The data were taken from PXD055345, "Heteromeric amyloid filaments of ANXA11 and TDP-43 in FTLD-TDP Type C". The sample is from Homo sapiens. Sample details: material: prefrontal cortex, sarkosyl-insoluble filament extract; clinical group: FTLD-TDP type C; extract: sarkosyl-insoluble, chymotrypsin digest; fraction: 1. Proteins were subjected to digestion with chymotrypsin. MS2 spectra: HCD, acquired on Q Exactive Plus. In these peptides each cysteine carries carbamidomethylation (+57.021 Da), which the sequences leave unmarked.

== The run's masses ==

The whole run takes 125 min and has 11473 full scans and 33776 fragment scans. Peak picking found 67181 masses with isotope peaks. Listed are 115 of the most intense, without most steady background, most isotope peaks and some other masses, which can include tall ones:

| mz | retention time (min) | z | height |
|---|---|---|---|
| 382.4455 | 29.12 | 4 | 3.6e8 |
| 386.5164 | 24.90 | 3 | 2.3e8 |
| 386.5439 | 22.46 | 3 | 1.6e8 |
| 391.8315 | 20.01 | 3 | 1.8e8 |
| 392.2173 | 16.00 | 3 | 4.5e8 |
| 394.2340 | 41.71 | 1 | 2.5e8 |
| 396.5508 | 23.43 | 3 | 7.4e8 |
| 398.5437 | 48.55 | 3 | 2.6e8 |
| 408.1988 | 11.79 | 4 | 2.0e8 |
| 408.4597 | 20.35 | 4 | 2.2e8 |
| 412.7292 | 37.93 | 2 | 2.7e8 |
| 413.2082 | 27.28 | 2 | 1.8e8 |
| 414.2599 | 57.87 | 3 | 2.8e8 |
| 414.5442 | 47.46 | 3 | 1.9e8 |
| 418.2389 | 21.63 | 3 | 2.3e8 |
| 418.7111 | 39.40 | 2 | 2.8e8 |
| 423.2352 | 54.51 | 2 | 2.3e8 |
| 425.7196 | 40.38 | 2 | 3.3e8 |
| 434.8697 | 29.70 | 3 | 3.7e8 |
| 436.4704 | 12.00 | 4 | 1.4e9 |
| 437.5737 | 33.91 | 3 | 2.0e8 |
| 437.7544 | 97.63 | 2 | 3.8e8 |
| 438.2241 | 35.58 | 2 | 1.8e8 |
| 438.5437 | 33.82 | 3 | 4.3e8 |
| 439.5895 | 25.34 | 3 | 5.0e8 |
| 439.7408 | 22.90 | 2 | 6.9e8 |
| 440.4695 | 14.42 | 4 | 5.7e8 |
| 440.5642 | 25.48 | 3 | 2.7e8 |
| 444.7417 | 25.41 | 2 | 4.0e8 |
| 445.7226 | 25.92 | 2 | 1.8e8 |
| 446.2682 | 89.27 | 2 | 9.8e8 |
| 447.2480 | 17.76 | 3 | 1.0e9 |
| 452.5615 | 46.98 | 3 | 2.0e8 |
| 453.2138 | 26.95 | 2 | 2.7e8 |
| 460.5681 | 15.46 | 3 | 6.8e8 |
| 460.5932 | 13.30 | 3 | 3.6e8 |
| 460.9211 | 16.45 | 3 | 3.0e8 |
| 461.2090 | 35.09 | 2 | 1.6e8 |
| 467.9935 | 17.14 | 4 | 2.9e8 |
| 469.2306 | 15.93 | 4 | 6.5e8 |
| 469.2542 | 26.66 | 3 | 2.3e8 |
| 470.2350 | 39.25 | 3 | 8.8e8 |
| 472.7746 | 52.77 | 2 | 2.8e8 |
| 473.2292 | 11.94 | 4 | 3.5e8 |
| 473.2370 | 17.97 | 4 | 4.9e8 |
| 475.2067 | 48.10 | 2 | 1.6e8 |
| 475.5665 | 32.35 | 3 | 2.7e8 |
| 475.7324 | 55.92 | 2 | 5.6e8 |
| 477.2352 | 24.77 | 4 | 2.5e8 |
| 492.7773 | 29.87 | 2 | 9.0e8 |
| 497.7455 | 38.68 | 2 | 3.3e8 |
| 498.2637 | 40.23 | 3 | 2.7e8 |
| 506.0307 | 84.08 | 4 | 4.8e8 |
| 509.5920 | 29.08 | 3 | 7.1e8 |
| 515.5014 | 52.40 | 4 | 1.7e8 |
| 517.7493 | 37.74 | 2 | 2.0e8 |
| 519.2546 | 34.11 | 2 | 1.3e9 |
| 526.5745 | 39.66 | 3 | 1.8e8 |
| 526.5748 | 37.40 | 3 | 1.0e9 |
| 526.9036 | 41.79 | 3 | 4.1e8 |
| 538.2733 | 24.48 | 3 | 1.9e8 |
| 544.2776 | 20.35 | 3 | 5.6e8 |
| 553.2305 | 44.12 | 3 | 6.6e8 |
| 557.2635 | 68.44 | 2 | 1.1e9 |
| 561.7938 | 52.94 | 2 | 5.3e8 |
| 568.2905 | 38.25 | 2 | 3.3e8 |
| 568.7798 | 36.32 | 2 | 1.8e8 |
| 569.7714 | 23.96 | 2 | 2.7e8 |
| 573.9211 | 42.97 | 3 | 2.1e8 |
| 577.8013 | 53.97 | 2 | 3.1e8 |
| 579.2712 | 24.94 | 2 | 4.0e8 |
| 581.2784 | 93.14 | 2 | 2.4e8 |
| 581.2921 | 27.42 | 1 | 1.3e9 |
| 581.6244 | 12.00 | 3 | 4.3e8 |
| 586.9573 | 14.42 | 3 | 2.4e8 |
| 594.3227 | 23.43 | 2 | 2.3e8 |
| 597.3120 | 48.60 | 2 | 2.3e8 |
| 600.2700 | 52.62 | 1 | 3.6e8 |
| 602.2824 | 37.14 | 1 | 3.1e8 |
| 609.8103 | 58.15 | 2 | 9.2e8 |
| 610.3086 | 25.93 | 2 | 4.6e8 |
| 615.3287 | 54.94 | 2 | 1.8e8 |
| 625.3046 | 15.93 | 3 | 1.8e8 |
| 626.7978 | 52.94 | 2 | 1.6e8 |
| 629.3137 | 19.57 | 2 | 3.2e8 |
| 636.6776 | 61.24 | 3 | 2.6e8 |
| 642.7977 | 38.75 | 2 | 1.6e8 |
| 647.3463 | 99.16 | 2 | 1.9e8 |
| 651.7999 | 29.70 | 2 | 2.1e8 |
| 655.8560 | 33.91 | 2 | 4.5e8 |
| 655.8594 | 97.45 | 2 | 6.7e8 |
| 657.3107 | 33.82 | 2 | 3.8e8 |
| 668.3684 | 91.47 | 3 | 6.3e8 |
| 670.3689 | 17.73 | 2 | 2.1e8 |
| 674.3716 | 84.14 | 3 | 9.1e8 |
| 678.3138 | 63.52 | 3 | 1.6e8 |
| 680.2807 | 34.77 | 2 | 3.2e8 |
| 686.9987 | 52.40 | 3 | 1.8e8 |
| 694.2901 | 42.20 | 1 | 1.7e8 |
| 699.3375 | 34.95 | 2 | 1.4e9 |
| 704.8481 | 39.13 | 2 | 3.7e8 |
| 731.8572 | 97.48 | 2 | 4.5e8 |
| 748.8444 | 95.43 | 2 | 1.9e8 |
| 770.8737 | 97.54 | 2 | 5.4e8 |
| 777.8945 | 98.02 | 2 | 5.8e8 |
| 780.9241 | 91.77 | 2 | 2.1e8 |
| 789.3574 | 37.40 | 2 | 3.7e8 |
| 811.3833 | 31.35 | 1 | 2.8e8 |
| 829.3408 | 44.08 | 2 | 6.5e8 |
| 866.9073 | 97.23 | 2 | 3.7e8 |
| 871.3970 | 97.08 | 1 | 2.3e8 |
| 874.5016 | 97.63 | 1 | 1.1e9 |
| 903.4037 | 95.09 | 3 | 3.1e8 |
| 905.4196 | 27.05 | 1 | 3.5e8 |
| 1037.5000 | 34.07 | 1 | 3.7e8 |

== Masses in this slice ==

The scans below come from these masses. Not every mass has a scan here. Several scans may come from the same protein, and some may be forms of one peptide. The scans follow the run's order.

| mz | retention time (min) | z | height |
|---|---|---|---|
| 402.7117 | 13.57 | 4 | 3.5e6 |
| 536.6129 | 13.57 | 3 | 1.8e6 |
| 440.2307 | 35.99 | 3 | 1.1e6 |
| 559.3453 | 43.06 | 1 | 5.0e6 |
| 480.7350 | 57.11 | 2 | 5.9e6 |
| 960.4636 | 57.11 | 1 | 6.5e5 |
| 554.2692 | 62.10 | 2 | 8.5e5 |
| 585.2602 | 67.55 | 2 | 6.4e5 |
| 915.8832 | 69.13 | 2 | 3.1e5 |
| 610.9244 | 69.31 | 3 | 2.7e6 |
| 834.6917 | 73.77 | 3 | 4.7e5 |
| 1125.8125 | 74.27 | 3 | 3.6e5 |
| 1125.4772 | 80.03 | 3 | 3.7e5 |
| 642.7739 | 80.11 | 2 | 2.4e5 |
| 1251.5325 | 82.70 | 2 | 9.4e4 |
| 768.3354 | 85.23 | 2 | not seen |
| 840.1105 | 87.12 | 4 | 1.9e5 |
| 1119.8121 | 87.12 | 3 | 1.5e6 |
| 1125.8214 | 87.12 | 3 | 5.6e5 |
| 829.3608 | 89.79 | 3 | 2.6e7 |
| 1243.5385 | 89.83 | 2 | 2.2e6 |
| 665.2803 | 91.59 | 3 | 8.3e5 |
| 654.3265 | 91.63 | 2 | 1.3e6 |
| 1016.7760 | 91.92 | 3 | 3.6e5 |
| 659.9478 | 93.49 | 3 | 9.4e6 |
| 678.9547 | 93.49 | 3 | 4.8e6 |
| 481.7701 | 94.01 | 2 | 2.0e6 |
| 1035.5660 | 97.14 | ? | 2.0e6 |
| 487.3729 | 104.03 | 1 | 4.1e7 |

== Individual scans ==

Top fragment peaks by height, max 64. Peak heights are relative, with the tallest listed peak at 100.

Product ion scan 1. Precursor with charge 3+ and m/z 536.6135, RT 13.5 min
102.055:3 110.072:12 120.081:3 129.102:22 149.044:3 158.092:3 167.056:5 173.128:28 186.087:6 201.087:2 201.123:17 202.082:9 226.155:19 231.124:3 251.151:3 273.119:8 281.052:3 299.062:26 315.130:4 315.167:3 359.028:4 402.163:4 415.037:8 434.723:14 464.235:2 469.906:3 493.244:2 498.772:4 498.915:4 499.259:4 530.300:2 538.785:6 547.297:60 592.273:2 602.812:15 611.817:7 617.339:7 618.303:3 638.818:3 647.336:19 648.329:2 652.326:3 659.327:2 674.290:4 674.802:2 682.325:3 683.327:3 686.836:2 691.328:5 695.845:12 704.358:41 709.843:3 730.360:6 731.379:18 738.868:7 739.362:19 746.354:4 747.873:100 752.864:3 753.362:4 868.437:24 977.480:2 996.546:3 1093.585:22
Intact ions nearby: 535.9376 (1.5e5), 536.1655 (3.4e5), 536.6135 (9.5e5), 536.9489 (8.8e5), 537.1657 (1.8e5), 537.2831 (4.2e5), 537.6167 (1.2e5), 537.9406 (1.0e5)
Fragment assignments: [(102.055, "imm(E)"), (110.072, "imm(H)"), (158.092, "internal-NA-28"), (173.128, "a2"), (186.087, "internal-NA"), (201.087, "internal-AE"), (201.123, "b2"), (202.082, "internal-SN"), (226.155, "internal-PK"), (273.119, "internal-SNA"), (315.130, "internal-NAE"), (315.167, "b3"), (402.163, "internal-SNAE"), (434.723, "y7^2"), (469.906, "y12^3"), (498.772, "y8^2"), (498.915, "y13^3"), (530.300, "y4"), (538.785, "y9-17^2"), (547.297, "y9^2"), (602.812, "y10-18^2"), (611.817, "y10^2"), (617.339, "y5"), (638.818, "y11-17^2"), (647.336, "y11^2"), (695.845, "y12-17^2"), (704.358, "y12^2"), (730.360, "b13-17^2"), (731.379, "y6"), (738.868, "b13^2"), (739.362, "y13-17^2"), (747.873, "y13^2"), (868.437, "y7"), (1093.585, "y9")]
Putative peptide: ISNAEPKHNSNRQL
Reliability: 99%

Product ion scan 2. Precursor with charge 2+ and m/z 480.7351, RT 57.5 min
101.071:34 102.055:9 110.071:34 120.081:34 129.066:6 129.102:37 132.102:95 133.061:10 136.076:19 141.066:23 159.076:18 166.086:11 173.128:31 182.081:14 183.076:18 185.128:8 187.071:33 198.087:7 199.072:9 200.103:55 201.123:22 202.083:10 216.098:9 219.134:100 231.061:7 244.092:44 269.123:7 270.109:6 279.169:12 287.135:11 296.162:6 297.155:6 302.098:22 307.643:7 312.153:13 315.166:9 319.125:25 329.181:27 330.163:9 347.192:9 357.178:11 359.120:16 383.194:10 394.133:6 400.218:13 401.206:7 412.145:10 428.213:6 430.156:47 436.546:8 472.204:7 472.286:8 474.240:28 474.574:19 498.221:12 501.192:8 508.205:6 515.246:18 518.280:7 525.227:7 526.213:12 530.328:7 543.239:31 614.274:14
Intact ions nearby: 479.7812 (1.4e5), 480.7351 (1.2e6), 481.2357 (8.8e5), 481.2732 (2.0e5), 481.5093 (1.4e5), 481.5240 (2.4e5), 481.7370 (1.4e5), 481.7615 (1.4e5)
Fragment assignments: [(101.071, "imm(Q)"), (132.102, "y1"), (159.076, "a2"), (185.128, "internal-IA"), (187.071, "b2"), (198.087, "internal-QS-18"), (200.103, "internal-AQ"), (201.123, "y2-18"), (216.098, "internal-QS"), (219.134, "y2"), (231.061, "internal-DD"), (244.092, "internal-DQ"), (269.123, "internal-AQS-18"), (287.135, "internal-AQS"), (302.098, "b3"), (329.181, "y3-18"), (330.163, "y3-17"), (347.192, "y3"), (357.178, "internal-DQI"), (359.120, "internal-DDQ"), (400.218, "y4-18"), (401.206, "y4-17"), (412.145, "b4-18"), (428.213, "internal-DQIA"), (430.156, "b4"), (472.204, "internal-DDQI"), (515.246, "a5"), (525.227, "b5-18"), (526.213, "b5-17"), (543.239, "b5"), (614.274, "b6")]
Putative peptide: ADDQIAQSL
Reliability: 99%

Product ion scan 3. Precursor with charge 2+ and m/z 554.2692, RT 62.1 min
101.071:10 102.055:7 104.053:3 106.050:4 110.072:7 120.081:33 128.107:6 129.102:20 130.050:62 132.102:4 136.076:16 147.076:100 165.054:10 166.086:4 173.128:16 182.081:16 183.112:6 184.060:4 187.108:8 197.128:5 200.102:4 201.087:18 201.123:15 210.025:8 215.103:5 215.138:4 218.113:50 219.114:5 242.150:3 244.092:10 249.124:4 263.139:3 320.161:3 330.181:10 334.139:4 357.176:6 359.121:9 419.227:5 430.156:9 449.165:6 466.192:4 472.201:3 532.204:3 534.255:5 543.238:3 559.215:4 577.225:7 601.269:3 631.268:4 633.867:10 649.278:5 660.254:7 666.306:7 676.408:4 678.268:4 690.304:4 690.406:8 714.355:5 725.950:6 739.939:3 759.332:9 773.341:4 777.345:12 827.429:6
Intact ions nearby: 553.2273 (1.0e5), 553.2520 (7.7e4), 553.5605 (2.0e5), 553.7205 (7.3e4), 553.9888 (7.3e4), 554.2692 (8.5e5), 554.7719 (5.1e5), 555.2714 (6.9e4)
Fragment assignments: [(101.071, "imm(Q)"), (120.081, "imm(F)"), (130.050, "y1-17"), (147.076, "y1"), (173.128, "a2"), (183.112, "b2-18"), (200.102, "y2-18"), (201.087, "y2-17"), (201.123, "b2"), (218.113, "y2"), (219.114, "internal-FA"), (242.150, "internal-QI"), (244.092, "internal-DQ"), (249.124, "internal-TF"), (320.161, "internal-TFA"), (330.181, "b3-18"), (334.139, "internal-FAD"), (357.176, "internal-DQI"), (359.121, "internal-DDQ"), (419.227, "b4"), (430.156, "internal-ADDQ"), (449.165, "internal-FADD"), (472.201, "internal-DDQI"), (534.255, "b5"), (631.268, "b6-18"), (649.278, "b6"), (759.332, "b7-18"), (777.345, "b7")]
Putative peptide: VTFADDQIAQ
Reliability: 99%

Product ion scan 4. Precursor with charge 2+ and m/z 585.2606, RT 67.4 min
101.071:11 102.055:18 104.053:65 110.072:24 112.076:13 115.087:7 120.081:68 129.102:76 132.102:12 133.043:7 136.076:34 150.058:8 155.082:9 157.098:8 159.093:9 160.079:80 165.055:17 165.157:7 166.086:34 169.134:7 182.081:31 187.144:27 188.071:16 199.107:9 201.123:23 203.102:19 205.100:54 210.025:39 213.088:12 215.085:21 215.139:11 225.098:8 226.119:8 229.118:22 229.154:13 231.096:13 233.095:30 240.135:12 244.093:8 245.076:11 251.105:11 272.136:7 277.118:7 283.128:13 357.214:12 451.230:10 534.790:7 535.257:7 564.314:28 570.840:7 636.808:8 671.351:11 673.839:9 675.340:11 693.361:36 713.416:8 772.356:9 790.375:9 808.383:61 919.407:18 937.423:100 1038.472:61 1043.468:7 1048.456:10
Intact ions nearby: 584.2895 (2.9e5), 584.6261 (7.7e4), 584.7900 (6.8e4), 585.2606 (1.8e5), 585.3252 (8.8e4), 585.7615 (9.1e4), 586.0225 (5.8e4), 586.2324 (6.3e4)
Fragment assignments: [(102.055, "imm(E)"), (104.053, "imm(M)"), (120.081, "imm(F)"), (166.086, "y1"), (203.102, "internal-TE-28"), (205.100, "a2"), (213.088, "internal-TE-18"), (215.085, "b2-18"), (231.096, "internal-TE"), (233.095, "b2"), (245.076, "internal-ED"), (277.118, "y2-18"), (451.230, "y3"), (564.314, "y4"), (675.340, "y5-18"), (693.361, "y5"), (790.375, "y6-18"), (808.383, "y6"), (919.407, "y7-18"), (937.423, "y7"), (1038.472, "y8")]
Putative peptide: MTEDELREF
Reliability: 99%

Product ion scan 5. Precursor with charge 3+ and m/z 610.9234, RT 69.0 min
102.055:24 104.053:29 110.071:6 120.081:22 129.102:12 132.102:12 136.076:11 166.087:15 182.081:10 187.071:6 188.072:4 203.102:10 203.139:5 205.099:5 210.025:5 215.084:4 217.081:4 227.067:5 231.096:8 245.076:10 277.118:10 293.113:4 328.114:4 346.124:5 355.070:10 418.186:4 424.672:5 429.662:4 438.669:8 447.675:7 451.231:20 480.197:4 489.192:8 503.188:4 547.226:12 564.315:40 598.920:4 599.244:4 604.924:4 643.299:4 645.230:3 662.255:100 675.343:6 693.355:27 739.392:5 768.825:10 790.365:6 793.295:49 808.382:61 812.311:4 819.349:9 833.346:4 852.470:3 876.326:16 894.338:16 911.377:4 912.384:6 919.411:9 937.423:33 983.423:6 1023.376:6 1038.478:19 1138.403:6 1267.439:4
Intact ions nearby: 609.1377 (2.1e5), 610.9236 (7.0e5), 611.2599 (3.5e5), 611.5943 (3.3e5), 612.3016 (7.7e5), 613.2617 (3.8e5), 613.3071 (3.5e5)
Relative to scan 4, the neutral mass is about 661.24 Da heavier. Recurring here: scan 4's y1, y3, y4, y5, y6, y7 and y8. Moved by the same mass: that scan's b2 to 894.338 (b7 here).
Fragment assignments: [(102.055, "imm(E)"), (104.053, "imm(M)"), (120.081, "imm(F)"), (166.087, "y1"), (203.102, "internal-TE-28"), (217.081, "internal-ED-28"), (227.067, "internal-ED-18"), (231.096, "internal-TE"), (245.076, "internal-ED"), (277.118, "y2-18"), (328.114, "internal-TED-18"), (346.124, "internal-TED"), (418.186, "b3"), (438.669, "b7-18^2"), (447.675, "b7^2"), (451.231, "y3"), (503.188, "b8-18^2"), (547.226, "b4"), (564.315, "y4"), (604.924, "precursor-18^3"), (645.230, "b5-17"), (662.255, "b5"), (675.343, "y5-18"), (693.355, "y5"), (768.825, "b12^2"), (790.365, "y6-18"), (793.295, "b6"), (808.382, "y6"), (833.346, "b13^2"), (876.326, "b7-18"), (894.338, "b7"), (919.411, "y7-18"), (937.423, "y7"), (1023.376, "b8"), (1038.478, "y8"), (1138.403, "b9"), (1267.439, "b10")]
Putative peptide: RCTEDMTEDELREF
Reliability: 99%

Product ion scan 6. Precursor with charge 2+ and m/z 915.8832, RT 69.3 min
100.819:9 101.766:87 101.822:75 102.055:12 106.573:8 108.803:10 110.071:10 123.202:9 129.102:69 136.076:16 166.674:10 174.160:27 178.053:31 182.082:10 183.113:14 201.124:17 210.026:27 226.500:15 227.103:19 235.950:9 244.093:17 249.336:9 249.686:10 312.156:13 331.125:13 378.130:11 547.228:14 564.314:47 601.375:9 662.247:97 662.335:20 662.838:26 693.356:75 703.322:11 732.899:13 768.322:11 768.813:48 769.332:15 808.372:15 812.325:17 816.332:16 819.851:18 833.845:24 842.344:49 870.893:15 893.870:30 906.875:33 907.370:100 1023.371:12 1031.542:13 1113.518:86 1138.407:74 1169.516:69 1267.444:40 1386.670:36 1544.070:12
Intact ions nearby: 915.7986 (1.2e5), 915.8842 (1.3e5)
Same neutral mass as scan 5, in a different charge state and at about the same time. Shared peaks include scan 5's b5, b8, b9, b10, b12^2, y4, y5 and y6.
Fragment assignments: [(102.055, "imm(E)"), (547.228, "b4"), (564.314, "y4"), (662.247, "b5"), (693.356, "y5"), (768.813, "b12^2"), (808.372, "y6"), (906.875, "precursor-18^2"), (907.370, "precursor-17^2"), (1023.371, "b8"), (1138.407, "b9"), (1169.516, "y9"), (1267.444, "b10")]
Putative peptide: RCTEDMTEDELREF
Reliability: 90%

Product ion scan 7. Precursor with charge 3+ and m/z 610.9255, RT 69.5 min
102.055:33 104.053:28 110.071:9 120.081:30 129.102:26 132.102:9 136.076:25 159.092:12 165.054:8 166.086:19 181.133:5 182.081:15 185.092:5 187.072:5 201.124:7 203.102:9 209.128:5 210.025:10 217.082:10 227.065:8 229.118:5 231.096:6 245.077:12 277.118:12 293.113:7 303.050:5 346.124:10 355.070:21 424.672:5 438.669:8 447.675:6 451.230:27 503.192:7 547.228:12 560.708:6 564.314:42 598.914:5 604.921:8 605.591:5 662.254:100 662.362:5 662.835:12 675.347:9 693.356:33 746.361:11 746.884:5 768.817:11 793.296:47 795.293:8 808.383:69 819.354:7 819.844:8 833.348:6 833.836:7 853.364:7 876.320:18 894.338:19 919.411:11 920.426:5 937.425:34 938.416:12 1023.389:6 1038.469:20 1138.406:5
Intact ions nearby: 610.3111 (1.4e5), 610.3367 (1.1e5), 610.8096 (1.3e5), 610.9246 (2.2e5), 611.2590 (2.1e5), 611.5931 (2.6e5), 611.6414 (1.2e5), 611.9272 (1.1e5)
Same neutral mass as scan 6, at another charge and at about the same time. Recurring here: that scan's b4, b5, b8, b9, b12^2, y4, y5 and y6.
Fragment assignments: [(102.055, "imm(E)"), (104.053, "imm(M)"), (120.081, "imm(F)"), (166.086, "y1"), (203.102, "internal-TE-28"), (217.082, "internal-ED-28"), (227.065, "internal-ED-18"), (231.096, "internal-TE"), (245.077, "internal-ED"), (277.118, "y2-18"), (346.124, "internal-TED"), (438.669, "b7-18^2"), (447.675, "b7^2"), (451.230, "y3"), (503.192, "b8-18^2"), (547.228, "b4"), (560.708, "b9-18^2"), (564.314, "y4"), (604.921, "precursor-18^3"), (662.254, "b5"), (675.347, "y5-18"), (693.356, "y5"), (768.817, "b12^2"), (793.296, "b6"), (808.383, "y6"), (833.348, "b13^2"), (894.338, "b7"), (919.411, "y7-18"), (937.425, "y7"), (1023.389, "b8"), (1038.469, "y8"), (1138.406, "b9")]
Putative peptide: RCTEDMTEDELREF
Reliability: 99%

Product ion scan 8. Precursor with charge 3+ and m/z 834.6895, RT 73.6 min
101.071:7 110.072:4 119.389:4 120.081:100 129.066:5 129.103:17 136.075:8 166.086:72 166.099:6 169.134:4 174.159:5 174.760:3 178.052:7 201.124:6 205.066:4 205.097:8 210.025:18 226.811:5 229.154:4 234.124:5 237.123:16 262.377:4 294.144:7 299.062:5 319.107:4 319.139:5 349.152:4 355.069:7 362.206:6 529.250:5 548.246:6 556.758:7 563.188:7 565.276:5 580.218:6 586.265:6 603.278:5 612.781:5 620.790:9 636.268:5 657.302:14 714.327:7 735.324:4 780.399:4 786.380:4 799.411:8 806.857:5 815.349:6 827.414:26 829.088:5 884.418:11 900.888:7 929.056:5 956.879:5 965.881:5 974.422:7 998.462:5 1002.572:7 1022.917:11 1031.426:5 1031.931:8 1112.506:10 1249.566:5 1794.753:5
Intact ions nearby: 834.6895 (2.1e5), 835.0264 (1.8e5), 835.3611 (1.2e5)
Fragment assignments: [(101.071, "imm(Q)"), (120.081, "imm(F)"), (129.066, "internal-GA"), (166.086, "y1"), (205.097, "internal-FG"), (237.123, "y2"), (294.144, "y3"), (319.107, "internal-GM[Oxidation]N"), (319.139, "internal-NFG"), (349.152, "b9-17^2"), (529.250, "b6"), (548.246, "b13-17^2"), (556.758, "b13^2"), (586.265, "b7"), (620.790, "b14^2"), (657.302, "b8"), (714.327, "b9"), (799.411, "a10"), (806.857, "b18-17^2"), (815.349, "b18^2"), (827.414, "b10"), (884.418, "b11"), (900.888, "b21^2"), (965.881, "b22-17^2"), (974.422, "b22^2"), (998.462, "b12"), (1022.917, "b23-17^2"), (1031.426, "b23^2"), (1031.931, "b23^2 isotope"), (1112.506, "b13")]
Putative peptide: GNSRGGGAGLGNNQGSNMGGGM[Oxidation]NFGAF
Reliability: 95%

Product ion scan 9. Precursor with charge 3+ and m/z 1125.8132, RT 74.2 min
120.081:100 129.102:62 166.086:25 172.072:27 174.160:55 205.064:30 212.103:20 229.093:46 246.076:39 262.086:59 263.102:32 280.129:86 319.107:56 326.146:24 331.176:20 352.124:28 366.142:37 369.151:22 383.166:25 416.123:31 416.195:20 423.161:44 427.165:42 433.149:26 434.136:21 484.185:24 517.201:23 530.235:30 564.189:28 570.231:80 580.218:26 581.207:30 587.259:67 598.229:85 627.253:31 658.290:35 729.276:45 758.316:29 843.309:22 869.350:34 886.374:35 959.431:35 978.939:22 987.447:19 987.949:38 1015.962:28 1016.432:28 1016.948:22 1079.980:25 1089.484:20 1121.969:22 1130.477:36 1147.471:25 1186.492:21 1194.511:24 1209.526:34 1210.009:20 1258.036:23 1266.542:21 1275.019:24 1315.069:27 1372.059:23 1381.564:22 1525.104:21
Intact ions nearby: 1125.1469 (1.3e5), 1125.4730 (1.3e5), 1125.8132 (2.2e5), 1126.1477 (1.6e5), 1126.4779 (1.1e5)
Fragment assignments: [(120.081, "imm(F)"), (166.086, "y1"), (172.072, "internal-GN"), (205.064, "internal-GM[Oxidation]"), (212.103, "internal-NP"), (229.093, "b3"), (262.086, "internal-M[Oxidation]N"), (263.102, "y2-17"), (280.129, "y2"), (319.107, "internal-GM[Oxidation]N"), (326.146, "b4"), (366.142, "b5-17"), (383.166, "b5"), (416.195, "internal-PGGFG"), (423.161, "b6-17"), (427.165, "y3"), (484.185, "y4"), (530.235, "internal-PGGFGN"), (570.231, "b7-17"), (581.207, "y6-17"), (587.259, "b7"), (598.229, "y6"), (627.253, "b8-17"), (729.276, "y7"), (758.316, "b9"), (843.309, "y8"), (869.350, "b10-17"), (886.374, "b10"), (978.939, "b23-17^2"), (987.447, "b23^2"), (987.949, "b23^2 isotope"), (1015.962, "b24^2"), (1130.477, "b13-17"), (1186.492, "b14-18")]
Putative peptide: GGNPGGFGNQGGFGNSRGGGAGLGNNQGSNMGGGM[Oxidation]NF isolated at M+2
Reliability: 80%

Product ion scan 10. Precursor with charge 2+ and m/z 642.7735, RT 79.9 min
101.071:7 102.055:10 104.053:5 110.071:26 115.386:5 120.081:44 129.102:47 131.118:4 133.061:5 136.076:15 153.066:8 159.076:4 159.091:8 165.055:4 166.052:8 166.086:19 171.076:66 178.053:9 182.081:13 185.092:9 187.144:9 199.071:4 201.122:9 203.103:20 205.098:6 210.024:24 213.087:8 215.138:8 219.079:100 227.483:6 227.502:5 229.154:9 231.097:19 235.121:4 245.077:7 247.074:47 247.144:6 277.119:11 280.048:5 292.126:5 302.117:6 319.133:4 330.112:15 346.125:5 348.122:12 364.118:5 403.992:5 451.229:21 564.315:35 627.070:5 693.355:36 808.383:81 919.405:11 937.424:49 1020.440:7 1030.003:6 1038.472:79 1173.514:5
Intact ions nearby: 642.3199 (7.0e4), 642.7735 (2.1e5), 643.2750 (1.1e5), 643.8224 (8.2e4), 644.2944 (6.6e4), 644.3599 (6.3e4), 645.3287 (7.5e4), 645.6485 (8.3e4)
Relative to scan 4, this peptide measures about 115.03 Da heavier. Shared peaks include scan 4's y1, y3, y4, y5, y6, y7 and y8. Shifted by that mass: scan 4's b2 to 348.122 (b3 here).
Fragment assignments: [(102.055, "imm(E)"), (104.053, "imm(M)"), (120.081, "imm(F)"), (166.086, "y1"), (203.103, "internal-TE-28"), (213.087, "internal-TE-18"), (219.079, "a2"), (231.097, "internal-TE"), (245.077, "internal-ED"), (247.074, "b2"), (277.119, "y2-18"), (330.112, "b3-18"), (346.125, "internal-TED"), (348.122, "b3"), (451.229, "y3"), (564.315, "y4"), (693.355, "y5"), (808.383, "y6"), (937.424, "y7"), (1038.472, "y8")]
Putative peptide: DMTEDELREF
Reliability: 99%

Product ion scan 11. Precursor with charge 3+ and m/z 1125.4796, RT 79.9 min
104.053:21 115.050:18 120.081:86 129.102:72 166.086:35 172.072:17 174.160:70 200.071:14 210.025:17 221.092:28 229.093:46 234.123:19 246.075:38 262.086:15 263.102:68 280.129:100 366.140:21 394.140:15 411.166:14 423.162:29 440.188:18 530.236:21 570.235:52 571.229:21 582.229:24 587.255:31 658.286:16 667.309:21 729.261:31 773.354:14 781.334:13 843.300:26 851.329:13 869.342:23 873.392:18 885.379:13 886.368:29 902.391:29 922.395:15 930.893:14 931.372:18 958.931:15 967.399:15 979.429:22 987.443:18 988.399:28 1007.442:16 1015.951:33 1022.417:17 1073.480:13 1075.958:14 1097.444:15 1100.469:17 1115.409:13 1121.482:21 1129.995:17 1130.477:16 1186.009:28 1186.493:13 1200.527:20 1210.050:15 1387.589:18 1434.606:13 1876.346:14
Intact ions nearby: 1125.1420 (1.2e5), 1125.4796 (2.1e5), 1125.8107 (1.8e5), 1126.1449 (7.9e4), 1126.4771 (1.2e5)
Fragment assignments: [(104.053, "imm(M)"), (115.050, "b2"), (120.081, "imm(F)"), (166.086, "y1"), (172.072, "internal-GN"), (229.093, "b3"), (263.102, "y2-17"), (280.129, "y2"), (366.140, "b5-17"), (394.140, "y3-17"), (411.166, "y3"), (423.162, "b6-17"), (440.188, "b6"), (570.235, "b7-17"), (582.229, "y6"), (587.255, "b7"), (729.261, "y7"), (781.334, "b17^2"), (843.300, "y8"), (869.342, "b10-17"), (886.368, "b10"), (902.391, "b21^2"), (922.395, "b22-17^2"), (930.893, "b22^2"), (987.443, "b23^2"), (1007.442, "b24-17^2"), (1015.951, "b24^2"), (1115.409, "y11"), (1121.482, "b26-17^2"), (1129.995, "b26^2"), (1130.477, "b13-17"), (1186.493, "b14-18"), (1387.589, "b16-18")]
Putative peptide: GGNPGGFGNQGGFGNSRGGGAGLGNNQGSNM[Oxidation]GGGMNF isolated at M+1
Reliability: 85%

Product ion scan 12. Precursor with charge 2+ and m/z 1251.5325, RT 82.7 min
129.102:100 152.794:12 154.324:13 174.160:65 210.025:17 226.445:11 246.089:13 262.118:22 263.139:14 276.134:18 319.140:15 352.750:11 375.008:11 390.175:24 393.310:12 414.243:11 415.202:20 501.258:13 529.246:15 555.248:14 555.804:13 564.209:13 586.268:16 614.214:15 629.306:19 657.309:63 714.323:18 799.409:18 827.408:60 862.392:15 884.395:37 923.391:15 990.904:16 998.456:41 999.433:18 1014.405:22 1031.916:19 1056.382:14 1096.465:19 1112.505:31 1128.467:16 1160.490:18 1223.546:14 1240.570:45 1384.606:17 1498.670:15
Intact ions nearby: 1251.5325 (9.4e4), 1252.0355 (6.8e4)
The same neutral mass as scan 8, in a different charge state, but 9 min later. A modification may sit on another residue here, which would move the fragments between the two sites. Recurring here: scan 8's b6, b7, b8, b9, b10, b12 and b13.
Fragment assignments: [(246.089, "internal-GGM"), (276.134, "y3-18"), (319.140, "internal-NFG"), (390.175, "internal-NFGA"), (415.202, "b4"), (529.246, "b6"), (555.248, "y5"), (586.268, "b7"), (629.306, "a8"), (657.309, "b8"), (714.323, "b9"), (799.409, "a10"), (827.408, "b10"), (998.456, "b12"), (1096.465, "b24-17^2"), (1112.505, "b13"), (1160.490, "b26-17^2"), (1223.546, "b14-17"), (1240.570, "b14"), (1384.606, "b16"), (1498.670, "b17")]
Putative peptide: GNSRGGGAGLGNNQGSNM[Oxidation]GGGMNFGAF
Reliability: 50%
Also possible: GNSRGGGAGLGNNQGSNMGGGM[Oxidation]NFGAF (confidence 40%)
The peaks do not settle the modification site.

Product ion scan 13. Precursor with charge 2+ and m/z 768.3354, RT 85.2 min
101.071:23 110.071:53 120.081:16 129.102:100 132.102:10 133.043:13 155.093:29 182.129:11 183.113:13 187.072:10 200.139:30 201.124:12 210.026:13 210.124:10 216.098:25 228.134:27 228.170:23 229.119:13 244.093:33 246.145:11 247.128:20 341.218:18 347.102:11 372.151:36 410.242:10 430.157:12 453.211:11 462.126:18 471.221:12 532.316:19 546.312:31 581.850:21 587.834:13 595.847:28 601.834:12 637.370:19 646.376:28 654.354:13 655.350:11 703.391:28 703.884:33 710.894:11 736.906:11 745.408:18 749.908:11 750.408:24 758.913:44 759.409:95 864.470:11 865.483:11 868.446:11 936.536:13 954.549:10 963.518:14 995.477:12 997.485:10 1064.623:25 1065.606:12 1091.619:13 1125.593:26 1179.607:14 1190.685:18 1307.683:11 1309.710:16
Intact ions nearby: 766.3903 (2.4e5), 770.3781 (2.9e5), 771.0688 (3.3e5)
Fragment assignments: [(101.071, "imm(Q)"), (132.102, "y1"), (133.043, "imm(C(cam))"), (187.072, "b2"), (229.119, "y2-18"), (247.128, "y2"), (430.157, "b4")]
Putative peptide: ADDQIAQSLCGEDL isolated at M+1
Reliability: 45%

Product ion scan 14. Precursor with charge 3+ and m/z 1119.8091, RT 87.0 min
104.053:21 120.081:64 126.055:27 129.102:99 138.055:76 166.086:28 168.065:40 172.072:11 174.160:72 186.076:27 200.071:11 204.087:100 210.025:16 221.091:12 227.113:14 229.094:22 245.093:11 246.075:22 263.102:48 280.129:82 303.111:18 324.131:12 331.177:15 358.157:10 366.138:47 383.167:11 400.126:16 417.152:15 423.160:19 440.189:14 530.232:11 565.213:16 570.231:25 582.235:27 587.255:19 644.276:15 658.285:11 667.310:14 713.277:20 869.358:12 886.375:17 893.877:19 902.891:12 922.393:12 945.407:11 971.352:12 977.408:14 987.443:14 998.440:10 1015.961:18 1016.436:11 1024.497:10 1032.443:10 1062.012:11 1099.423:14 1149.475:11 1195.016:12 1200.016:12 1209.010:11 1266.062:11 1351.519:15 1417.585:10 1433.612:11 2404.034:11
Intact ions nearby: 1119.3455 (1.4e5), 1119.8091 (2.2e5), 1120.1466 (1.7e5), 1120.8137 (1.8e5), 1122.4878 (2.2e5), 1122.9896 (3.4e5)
Fragment assignments: [(104.053, "imm(M)"), (120.081, "imm(F)"), (166.086, "y1"), (172.072, "internal-GN"), (229.094, "b3"), (263.102, "y2-17"), (280.129, "y2"), (303.111, "internal-NMG"), (366.138, "b5-17"), (383.167, "b5"), (423.160, "b6-17"), (440.189, "b6"), (530.232, "internal-PGGFGN"), (565.213, "y6-17"), (570.231, "b7-17"), (582.235, "y6"), (587.255, "b7"), (644.276, "b8"), (713.277, "y7"), (869.358, "b10-17"), (886.375, "b10"), (893.877, "b21-17^2"), (922.393, "b22-17^2"), (987.443, "b23^2"), (1015.961, "b24^2"), (1099.423, "y11"), (1266.062, "b29^2")]
Putative peptide: GGNPGGFGNQGGFGNSRGGGAGLGNNQGSNMGGGMNF
Reliability: 90%

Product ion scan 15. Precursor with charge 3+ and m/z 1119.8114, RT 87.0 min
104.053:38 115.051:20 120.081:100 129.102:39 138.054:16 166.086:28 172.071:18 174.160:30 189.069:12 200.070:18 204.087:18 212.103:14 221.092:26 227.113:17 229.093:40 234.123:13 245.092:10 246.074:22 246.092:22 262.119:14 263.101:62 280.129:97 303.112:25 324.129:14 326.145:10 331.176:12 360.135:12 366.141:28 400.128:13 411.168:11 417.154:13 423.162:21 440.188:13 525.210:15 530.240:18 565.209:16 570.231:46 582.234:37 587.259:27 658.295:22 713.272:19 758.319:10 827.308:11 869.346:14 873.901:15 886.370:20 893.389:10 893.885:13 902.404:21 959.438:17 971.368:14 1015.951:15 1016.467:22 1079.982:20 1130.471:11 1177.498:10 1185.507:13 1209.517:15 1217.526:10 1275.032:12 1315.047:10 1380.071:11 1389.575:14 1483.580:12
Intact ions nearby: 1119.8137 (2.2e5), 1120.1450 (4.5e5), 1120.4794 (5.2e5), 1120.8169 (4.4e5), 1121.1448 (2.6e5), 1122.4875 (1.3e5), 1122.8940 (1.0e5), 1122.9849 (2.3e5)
Same precursor as scan 14 and at about the same time. Recurring here: scan 14's b6, b7, b10, b24^2, y1, y2, y6 and y7.
Fragment assignments: [(104.053, "imm(M)"), (115.051, "b2"), (120.081, "imm(F)"), (166.086, "y1"), (172.071, "internal-GN"), (189.069, "internal-MG"), (212.103, "internal-NP"), (229.093, "b3"), (246.092, "internal-NM"), (262.119, "y2-18"), (263.101, "y2-17"), (280.129, "y2"), (303.112, "internal-NMG"), (326.145, "b4"), (360.135, "internal-NMGG"), (366.141, "b5-17"), (411.168, "y3"), (423.162, "b6-17"), (440.188, "b6"), (525.210, "y5"), (565.209, "y6-17"), (570.231, "b7-17"), (582.234, "y6"), (587.259, "b7"), (713.272, "y7"), (758.319, "b9"), (827.308, "y8"), (869.346, "b10-17"), (886.370, "b10"), (893.389, "b21-18^2"), (893.885, "b21-17^2"), (902.404, "b21^2"), (971.368, "y10"), (1015.951, "b24^2"), (1130.471, "b13-17"), (1185.507, "b27-17^2")]
Putative peptide: GGNPGGFGNQGGFGNSRGGGAGLGNNQGSNMGGGMNF
Reliability: 90%

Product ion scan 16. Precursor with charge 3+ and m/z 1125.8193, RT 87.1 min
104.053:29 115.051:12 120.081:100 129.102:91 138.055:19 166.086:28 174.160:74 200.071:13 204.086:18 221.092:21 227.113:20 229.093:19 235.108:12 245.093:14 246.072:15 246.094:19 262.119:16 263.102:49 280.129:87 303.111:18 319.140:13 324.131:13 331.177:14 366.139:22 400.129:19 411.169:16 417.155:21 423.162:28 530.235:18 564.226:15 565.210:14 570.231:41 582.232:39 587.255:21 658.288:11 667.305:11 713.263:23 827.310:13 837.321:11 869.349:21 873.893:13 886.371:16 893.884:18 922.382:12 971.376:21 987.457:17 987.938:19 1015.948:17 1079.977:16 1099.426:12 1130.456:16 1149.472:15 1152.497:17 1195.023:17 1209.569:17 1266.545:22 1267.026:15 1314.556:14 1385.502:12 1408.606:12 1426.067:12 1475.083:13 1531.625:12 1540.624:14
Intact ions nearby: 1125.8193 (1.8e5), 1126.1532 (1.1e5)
Fragment assignments: [(104.053, "imm(M)"), (115.051, "b2"), (120.081, "imm(F)"), (166.086, "y1"), (229.093, "b3"), (262.119, "y2-18"), (263.102, "y2-17"), (280.129, "y2"), (303.111, "internal-GMN"), (319.140, "internal-FGN"), (366.139, "b5-17"), (411.169, "y3"), (423.162, "b6-17"), (530.235, "internal-PGGFGN"), (565.210, "y6-17"), (570.231, "b7-17"), (582.232, "y6"), (587.255, "b7"), (869.349, "b10-17"), (886.371, "b10"), (893.884, "b21-17^2"), (922.382, "b22-17^2"), (987.457, "b23^2"), (1015.948, "b24^2"), (1130.456, "b13-17"), (1314.556, "b30-17^2")]
Putative peptide: GGNPGGFGNQGGFGNSRGGGAGLGNNQGSNM[Oxidation]GGGMNF isolated at M+2
Reliability: 75%

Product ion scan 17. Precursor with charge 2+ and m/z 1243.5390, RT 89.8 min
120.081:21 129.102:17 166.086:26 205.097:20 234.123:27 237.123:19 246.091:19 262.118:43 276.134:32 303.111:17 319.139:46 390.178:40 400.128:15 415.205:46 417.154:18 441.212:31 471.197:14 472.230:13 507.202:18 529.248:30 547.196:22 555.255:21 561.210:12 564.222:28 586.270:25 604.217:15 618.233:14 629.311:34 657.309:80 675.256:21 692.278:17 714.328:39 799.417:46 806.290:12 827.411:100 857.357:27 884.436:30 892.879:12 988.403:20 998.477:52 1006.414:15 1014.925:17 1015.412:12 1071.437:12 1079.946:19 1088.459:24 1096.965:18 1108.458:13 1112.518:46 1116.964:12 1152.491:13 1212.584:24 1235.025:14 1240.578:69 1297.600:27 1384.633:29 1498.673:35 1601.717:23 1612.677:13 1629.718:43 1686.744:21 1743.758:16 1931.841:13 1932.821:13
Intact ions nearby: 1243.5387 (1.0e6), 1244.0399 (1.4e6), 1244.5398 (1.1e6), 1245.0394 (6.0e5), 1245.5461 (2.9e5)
Compared with scan 8, the neutral mass is about 15.98 Da lighter. The peaks in common include that scan's b8, b9, b10, b11, b12, b13, y1 and y2.
Fragment assignments: [(120.081, "imm(F)"), (166.086, "y1"), (205.097, "internal-FG"), (234.123, "internal-NF-28"), (237.123, "y2"), (246.091, "internal-NM"), (262.118, "internal-NF"), (276.134, "y3-18"), (303.111, "internal-NMG"), (319.139, "internal-NFG"), (390.178, "internal-NFGA"), (415.205, "b4"), (441.212, "y4"), (472.230, "b5"), (529.248, "b6"), (555.255, "y5"), (586.270, "b7"), (629.311, "a8"), (657.309, "b8"), (714.328, "b9"), (799.417, "a10"), (827.411, "b10"), (857.357, "y9"), (884.436, "b11"), (988.403, "y10"), (998.477, "b12"), (1014.925, "b23-17^2"), (1088.459, "b24-17^2"), (1096.965, "b24^2"), (1112.518, "b13"), (1116.964, "b25-17^2"), (1152.491, "b26-17^2"), (1212.584, "a14"), (1235.025, "precursor-17^2"), (1240.578, "b14"), (1297.600, "b15"), (1384.633, "b16"), (1498.673, "b17"), (1601.717, "a18"), (1612.677, "b18-17"), (1629.718, "b18"), (1686.744, "b19"), (1743.758, "b20")]
Putative peptide: GNSRGGGAGLGNNQGSNMGGGMNFGAF
Reliability: 99%

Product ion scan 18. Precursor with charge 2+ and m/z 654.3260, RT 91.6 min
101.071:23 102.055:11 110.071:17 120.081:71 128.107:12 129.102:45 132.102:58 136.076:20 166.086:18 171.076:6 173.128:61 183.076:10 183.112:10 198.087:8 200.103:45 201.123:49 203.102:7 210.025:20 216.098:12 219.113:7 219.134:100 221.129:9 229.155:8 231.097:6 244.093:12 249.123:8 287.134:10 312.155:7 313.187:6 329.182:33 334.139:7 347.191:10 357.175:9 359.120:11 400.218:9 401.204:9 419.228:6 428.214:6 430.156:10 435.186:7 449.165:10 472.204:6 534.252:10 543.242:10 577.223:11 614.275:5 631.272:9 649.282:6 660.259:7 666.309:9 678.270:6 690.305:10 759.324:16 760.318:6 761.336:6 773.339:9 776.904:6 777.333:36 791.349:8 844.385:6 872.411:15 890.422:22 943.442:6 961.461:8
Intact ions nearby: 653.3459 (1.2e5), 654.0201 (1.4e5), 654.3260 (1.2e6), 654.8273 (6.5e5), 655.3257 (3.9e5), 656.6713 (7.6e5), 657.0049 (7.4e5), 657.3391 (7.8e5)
Relative to scan 3, the neutral mass is about 200.11 Da heavier. Shared peaks include that scan's b2, b4, b5, b6 and b7. Moved by the same mass: scan 3's y1 to 347.191 (y3 here).
Fragment assignments: [(101.071, "imm(Q)"), (120.081, "imm(F)"), (132.102, "y1"), (173.128, "a2"), (183.112, "b2-18"), (198.087, "internal-QS-18"), (200.103, "internal-AQ"), (201.123, "b2"), (216.098, "internal-QS"), (219.113, "internal-FA"), (219.134, "y2"), (221.129, "internal-TF-28"), (244.093, "internal-DQ"), (249.123, "internal-TF"), (287.134, "internal-AQS"), (313.187, "internal-QIA"), (329.182, "y3-18"), (334.139, "internal-FAD"), (347.191, "y3"), (357.175, "internal-DQI"), (359.120, "internal-DDQ"), (400.218, "y4-18"), (401.204, "y4-17"), (419.228, "b4"), (428.214, "internal-DQIA"), (430.156, "internal-ADDQ"), (435.186, "internal-TFAD"), (449.165, "internal-FADD"), (472.204, "internal-DDQI"), (534.252, "b5"), (631.272, "b6-18"), (649.282, "b6"), (759.324, "b7-18"), (760.318, "b7-17"), (777.333, "b7"), (872.411, "b8-18"), (890.422, "b8"), (943.442, "b9-18"), (961.461, "b9")]
Putative peptide: VTFADDQIAQSL
Reliability: 99%

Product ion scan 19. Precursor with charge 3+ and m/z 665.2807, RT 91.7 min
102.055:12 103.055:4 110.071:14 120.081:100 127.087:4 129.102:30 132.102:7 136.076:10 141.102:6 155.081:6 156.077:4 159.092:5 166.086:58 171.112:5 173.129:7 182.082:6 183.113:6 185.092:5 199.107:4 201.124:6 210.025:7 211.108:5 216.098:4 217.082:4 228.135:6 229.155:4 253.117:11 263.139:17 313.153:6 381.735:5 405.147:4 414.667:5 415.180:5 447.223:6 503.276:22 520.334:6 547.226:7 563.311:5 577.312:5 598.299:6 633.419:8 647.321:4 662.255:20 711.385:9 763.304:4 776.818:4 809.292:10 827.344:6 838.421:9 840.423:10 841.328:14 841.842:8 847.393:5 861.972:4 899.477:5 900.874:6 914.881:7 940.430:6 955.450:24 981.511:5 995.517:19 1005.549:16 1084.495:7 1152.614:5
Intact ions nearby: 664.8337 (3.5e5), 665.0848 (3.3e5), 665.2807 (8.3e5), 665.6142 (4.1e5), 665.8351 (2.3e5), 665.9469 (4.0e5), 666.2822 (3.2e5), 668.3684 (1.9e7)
Relative to scan 7, the neutral mass is about 163.07 Da heavier. The peaks in common include scan 7's b4, b5 and y1. Shifted by that mass, divided by the ion's charge: scan 7's b13^2 to 914.881 (b14^2 here).
Fragment assignments: [(102.055, "imm(E)"), (120.081, "imm(F)"), (166.086, "y1"), (313.153, "y2"), (405.147, "b6^2"), (547.226, "b4"), (598.299, "y4"), (662.255, "b5"), (711.385, "y5"), (776.818, "b12^2"), (809.292, "b6"), (840.423, "y6"), (841.328, "b13^2"), (914.881, "b14^2"), (955.450, "y7"), (1084.495, "y8")]
Putative peptide: RCTEDM[Oxidation]TEDELREFF
Reliability: 99%

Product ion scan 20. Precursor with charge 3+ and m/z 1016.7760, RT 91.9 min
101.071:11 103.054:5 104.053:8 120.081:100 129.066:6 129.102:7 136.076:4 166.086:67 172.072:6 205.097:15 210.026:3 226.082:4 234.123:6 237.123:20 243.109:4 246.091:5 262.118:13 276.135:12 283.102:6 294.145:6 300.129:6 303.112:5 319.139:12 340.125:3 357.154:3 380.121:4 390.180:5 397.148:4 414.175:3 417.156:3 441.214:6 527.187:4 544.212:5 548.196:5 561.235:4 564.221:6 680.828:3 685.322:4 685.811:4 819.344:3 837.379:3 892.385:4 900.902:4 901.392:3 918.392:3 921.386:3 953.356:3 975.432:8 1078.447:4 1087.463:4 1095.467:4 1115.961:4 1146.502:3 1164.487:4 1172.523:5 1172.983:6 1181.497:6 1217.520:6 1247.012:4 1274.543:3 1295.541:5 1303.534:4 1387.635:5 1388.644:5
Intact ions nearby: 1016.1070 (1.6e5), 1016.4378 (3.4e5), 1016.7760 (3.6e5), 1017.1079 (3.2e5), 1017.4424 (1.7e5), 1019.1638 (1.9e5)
Fragment assignments: [(101.071, "imm(Q)"), (104.053, "imm(M)"), (120.081, "imm(F)"), (129.066, "internal-GA"), (166.086, "y1"), (172.072, "b2"), (205.097, "internal-GF"), (234.123, "internal-NF-28"), (237.123, "y2"), (243.109, "internal-NQ"), (246.091, "internal-NM"), (262.118, "internal-NF"), (276.135, "y3-18"), (283.102, "b3-17"), (294.145, "y3"), (300.129, "b3"), (303.112, "internal-NMG"), (319.139, "internal-FGN"), (340.125, "b4-17"), (357.154, "b4"), (397.148, "b5-17"), (414.175, "b5"), (441.214, "y4"), (544.212, "b6-17"), (561.235, "b6"), (685.322, "b16-18^2"), (685.811, "b16-17^2"), (819.344, "b9"), (892.385, "b20-17^2"), (900.902, "b20^2"), (975.432, "b10"), (1095.467, "b24^2"), (1146.502, "b13"), (1217.520, "b14"), (1274.543, "b15"), (1303.534, "b29^2"), (1387.635, "b16"), (1388.644, "b16 isotope")]
Putative peptide: GNQGGFGNSRGGGAGLGNNQGSNMGGGMNFGAF isolated at M+2
Reliability: 90%

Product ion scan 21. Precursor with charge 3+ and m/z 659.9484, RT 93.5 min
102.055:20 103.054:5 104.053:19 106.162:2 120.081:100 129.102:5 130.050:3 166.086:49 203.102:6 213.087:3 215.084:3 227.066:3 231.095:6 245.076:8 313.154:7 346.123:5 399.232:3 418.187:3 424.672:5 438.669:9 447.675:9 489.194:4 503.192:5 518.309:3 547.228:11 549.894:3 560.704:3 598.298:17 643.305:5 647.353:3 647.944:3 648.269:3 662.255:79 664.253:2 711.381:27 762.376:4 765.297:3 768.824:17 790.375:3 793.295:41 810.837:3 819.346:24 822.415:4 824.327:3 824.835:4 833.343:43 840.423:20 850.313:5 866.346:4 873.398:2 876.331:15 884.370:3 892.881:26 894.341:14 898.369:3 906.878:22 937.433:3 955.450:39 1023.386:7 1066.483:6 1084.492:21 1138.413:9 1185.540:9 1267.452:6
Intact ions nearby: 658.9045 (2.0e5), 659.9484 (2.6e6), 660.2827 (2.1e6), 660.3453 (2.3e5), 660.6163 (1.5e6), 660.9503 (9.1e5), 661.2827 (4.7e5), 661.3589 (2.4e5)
Against scan 19, this peptide measures about 16.00 Da lighter. Recurring here: that scan's b5, y1, y2, y4, y5, y6, y7 and y8. Moved by the same mass, divided by the ion's charge: that scan's b6 to 793.295, b12^2 to 768.824, b13^2 to 833.343, b14^2 to 906.878.
Fragment assignments: [(102.055, "imm(E)"), (104.053, "imm(M)"), (120.081, "imm(F)"), (166.086, "y1"), (203.102, "internal-TE-28"), (213.087, "internal-TE-18"), (227.066, "internal-ED-18"), (231.095, "internal-TE"), (245.076, "internal-ED"), (313.154, "y2"), (346.123, "internal-TED"), (399.232, "internal-ELR"), (418.187, "b3"), (438.669, "b7-18^2"), (447.675, "b7^2"), (503.192, "b8-18^2"), (547.228, "b4"), (560.704, "b9-18^2"), (598.298, "y4"), (662.255, "b5"), (711.381, "y5"), (765.297, "a6"), (768.824, "b12^2"), (793.295, "b6"), (822.415, "y6-18"), (824.835, "b13-17^2"), (833.343, "b13^2"), (840.423, "y6"), (866.346, "a7"), (876.331, "b7-18"), (894.341, "b7"), (898.369, "b14-17^2"), (906.878, "b14^2"), (937.433, "y7-18"), (955.450, "y7"), (1023.386, "b8"), (1066.483, "y8-18"), (1084.492, "y8"), (1138.413, "b9"), (1185.540, "y9"), (1267.452, "b10")]
Putative peptide: RCTEDMTEDELREFF
Reliability: 99%

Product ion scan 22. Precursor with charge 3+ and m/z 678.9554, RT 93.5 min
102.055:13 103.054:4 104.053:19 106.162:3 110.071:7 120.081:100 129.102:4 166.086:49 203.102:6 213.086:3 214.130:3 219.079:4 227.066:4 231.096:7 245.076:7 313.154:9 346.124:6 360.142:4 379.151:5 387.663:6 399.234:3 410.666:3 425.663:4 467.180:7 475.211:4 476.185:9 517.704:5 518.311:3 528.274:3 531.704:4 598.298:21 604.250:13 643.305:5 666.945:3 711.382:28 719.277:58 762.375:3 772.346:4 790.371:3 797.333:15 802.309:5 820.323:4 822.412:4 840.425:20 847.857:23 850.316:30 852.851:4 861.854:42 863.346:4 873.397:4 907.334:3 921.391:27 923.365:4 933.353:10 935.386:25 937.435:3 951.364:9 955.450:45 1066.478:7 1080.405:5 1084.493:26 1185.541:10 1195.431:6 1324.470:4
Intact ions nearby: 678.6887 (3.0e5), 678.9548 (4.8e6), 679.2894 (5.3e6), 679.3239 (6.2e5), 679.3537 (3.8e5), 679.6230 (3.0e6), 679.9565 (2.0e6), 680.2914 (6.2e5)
Relative to scan 21, this peptide measures about 57.02 Da heavier. The two peak together, so the shorter may have broken off the longer in the ion source. Recurring here: that scan's y1, y2, y4, y5, y6, y7, y8 and y9. Moved by the same mass: scan 21's b3 to 475.211 (b4 here), b4 to 604.250 (b5 here), b5 to 719.277 (b6 here), b6 to 850.316 (b7 here), b7 to 951.364 (b8 here).
Fragment assignments: [(102.055, "imm(E)"), (104.053, "imm(M)"), (120.081, "imm(F)"), (166.086, "y1"), (203.102, "internal-TE-28"), (213.086, "internal-TE-18"), (214.130, "b2"), (227.066, "internal-ED-18"), (231.096, "internal-TE"), (245.076, "internal-ED"), (313.154, "y2"), (346.124, "internal-TED"), (360.142, "b6^2"), (399.234, "internal-ELR"), (425.663, "b7^2"), (467.180, "b8-18^2"), (475.211, "b4"), (476.185, "b8^2"), (528.274, "internal-ELRE"), (531.704, "b9-18^2"), (598.298, "y4"), (604.250, "b5"), (711.382, "y5"), (719.277, "b6"), (797.333, "b13^2"), (822.412, "y6-18"), (840.425, "y6"), (850.316, "b7"), (852.851, "b14-18^2"), (861.854, "b14^2"), (923.365, "a8"), (933.353, "b8-18"), (935.386, "b15^2"), (937.435, "y7-18"), (951.364, "b8"), (955.450, "y7"), (1066.478, "y8-18"), (1080.405, "b9"), (1084.493, "y8"), (1185.541, "y9"), (1195.431, "b10"), (1324.470, "b11")]
Putative peptide: GRCTEDMTEDELREFF
Reliability: 99%

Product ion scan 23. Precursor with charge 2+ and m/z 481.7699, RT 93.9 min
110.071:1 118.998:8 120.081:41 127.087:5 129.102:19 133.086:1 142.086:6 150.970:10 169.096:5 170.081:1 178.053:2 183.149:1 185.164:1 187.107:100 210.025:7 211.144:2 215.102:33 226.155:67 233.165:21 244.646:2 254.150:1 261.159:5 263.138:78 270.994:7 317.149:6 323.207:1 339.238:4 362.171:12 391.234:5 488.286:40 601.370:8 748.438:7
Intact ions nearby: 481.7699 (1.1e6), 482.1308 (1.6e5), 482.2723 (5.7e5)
Fragment assignments: [(120.081, "imm(F)"), (183.149, "internal-IP-28"), (187.107, "a2"), (211.144, "internal-IP"), (215.102, "b2"), (226.155, "internal-PK"), (233.165, "internal-FI-28"), (244.646, "y4^2"), (261.159, "internal-FI"), (263.138, "y2"), (323.207, "internal-PKP"), (339.238, "internal-IPK"), (362.171, "b3"), (391.234, "y3"), (488.286, "y4"), (601.370, "y5"), (748.438, "y6")]
Putative peptide: DVFIPKPF
Reliability: 99%

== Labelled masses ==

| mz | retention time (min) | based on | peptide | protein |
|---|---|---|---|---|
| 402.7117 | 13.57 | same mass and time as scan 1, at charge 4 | ISNAEPKHNSNRQL | TARDBP |
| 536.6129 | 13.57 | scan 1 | ISNAEPKHNSNRQL | TARDBP |
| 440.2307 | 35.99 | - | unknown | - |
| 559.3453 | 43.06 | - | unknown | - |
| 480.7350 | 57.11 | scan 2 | ADDQIAQSL | TARDBP |
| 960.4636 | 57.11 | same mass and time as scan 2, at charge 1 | ADDQIAQSL | TARDBP |
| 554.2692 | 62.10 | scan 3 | VTFADDQIAQ | TARDBP |
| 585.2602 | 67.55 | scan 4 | MTEDELREF | TARDBP |
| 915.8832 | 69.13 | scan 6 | RCTEDMTEDELREF | TARDBP |
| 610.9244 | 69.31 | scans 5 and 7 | RCTEDMTEDELREF | TARDBP |
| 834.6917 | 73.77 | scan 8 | GNSRGGGAGLGNNQGSNMGGGM[Oxidation]NFGAF | TARDBP |
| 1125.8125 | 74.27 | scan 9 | GGNPGGFGNQGGFGNSRGGGAGLGNNQGSNMGGGM[Oxidation]NF isolated at M+2 (uncertain) | TARDBP, if the peptide is right |
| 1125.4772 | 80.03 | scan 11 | GGNPGGFGNQGGFGNSRGGGAGLGNNQGSNM[Oxidation]GGGMNF isolated at M+1 | TARDBP |
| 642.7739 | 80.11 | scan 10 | DMTEDELREF | TARDBP |
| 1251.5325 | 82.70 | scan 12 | GNSRGGGAGLGNNQGSNM[Oxidation]GGGMNFGAF (site uncertain) | TARDBP |
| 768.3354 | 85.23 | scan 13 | ADDQIAQSLCGEDL isolated at M+1 (only a guess) | TARDBP, if the peptide is right |
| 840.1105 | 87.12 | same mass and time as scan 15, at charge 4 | GGNPGGFGNQGGFGNSRGGGAGLGNNQGSNMGGGMNF | TARDBP |
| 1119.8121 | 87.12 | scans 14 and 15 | GGNPGGFGNQGGFGNSRGGGAGLGNNQGSNMGGGMNF | TARDBP |
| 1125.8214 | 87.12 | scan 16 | GGNPGGFGNQGGFGNSRGGGAGLGNNQGSNM[Oxidation]GGGMNF isolated at M+2 (uncertain) | TARDBP, if the peptide is right |
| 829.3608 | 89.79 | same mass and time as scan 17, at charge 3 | GNSRGGGAGLGNNQGSNMGGGMNFGAF | TARDBP |
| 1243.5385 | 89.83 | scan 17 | GNSRGGGAGLGNNQGSNMGGGMNFGAF | TARDBP |
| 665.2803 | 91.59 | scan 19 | RCTEDM[Oxidation]TEDELREFF | TARDBP |
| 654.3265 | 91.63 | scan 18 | VTFADDQIAQSL | TARDBP |
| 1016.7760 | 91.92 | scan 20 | GNQGGFGNSRGGGAGLGNNQGSNMGGGMNFGAF isolated at M+2 | TARDBP |
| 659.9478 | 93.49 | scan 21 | RCTEDMTEDELREFF | TARDBP |
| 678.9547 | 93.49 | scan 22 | GRCTEDMTEDELREFF | TARDBP |
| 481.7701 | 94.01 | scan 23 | DVFIPKPF | TARDBP |
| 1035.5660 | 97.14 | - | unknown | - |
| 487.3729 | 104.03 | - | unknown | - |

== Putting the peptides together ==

- Scans 1, 2, 3, 4, 5, 6, 7, 8, 10, 11, 12, 14, 15, 17, 18, 19, 20, 21, 22 and 23: 13 peptides of TAR DNA-binding protein 43 (TARDBP, Q13148). These scans cover residues 196-211, 219-226, 232-243, 257-270 and 277-316 of its 414 residues. Scans 9, 13 and 16 may belong here too.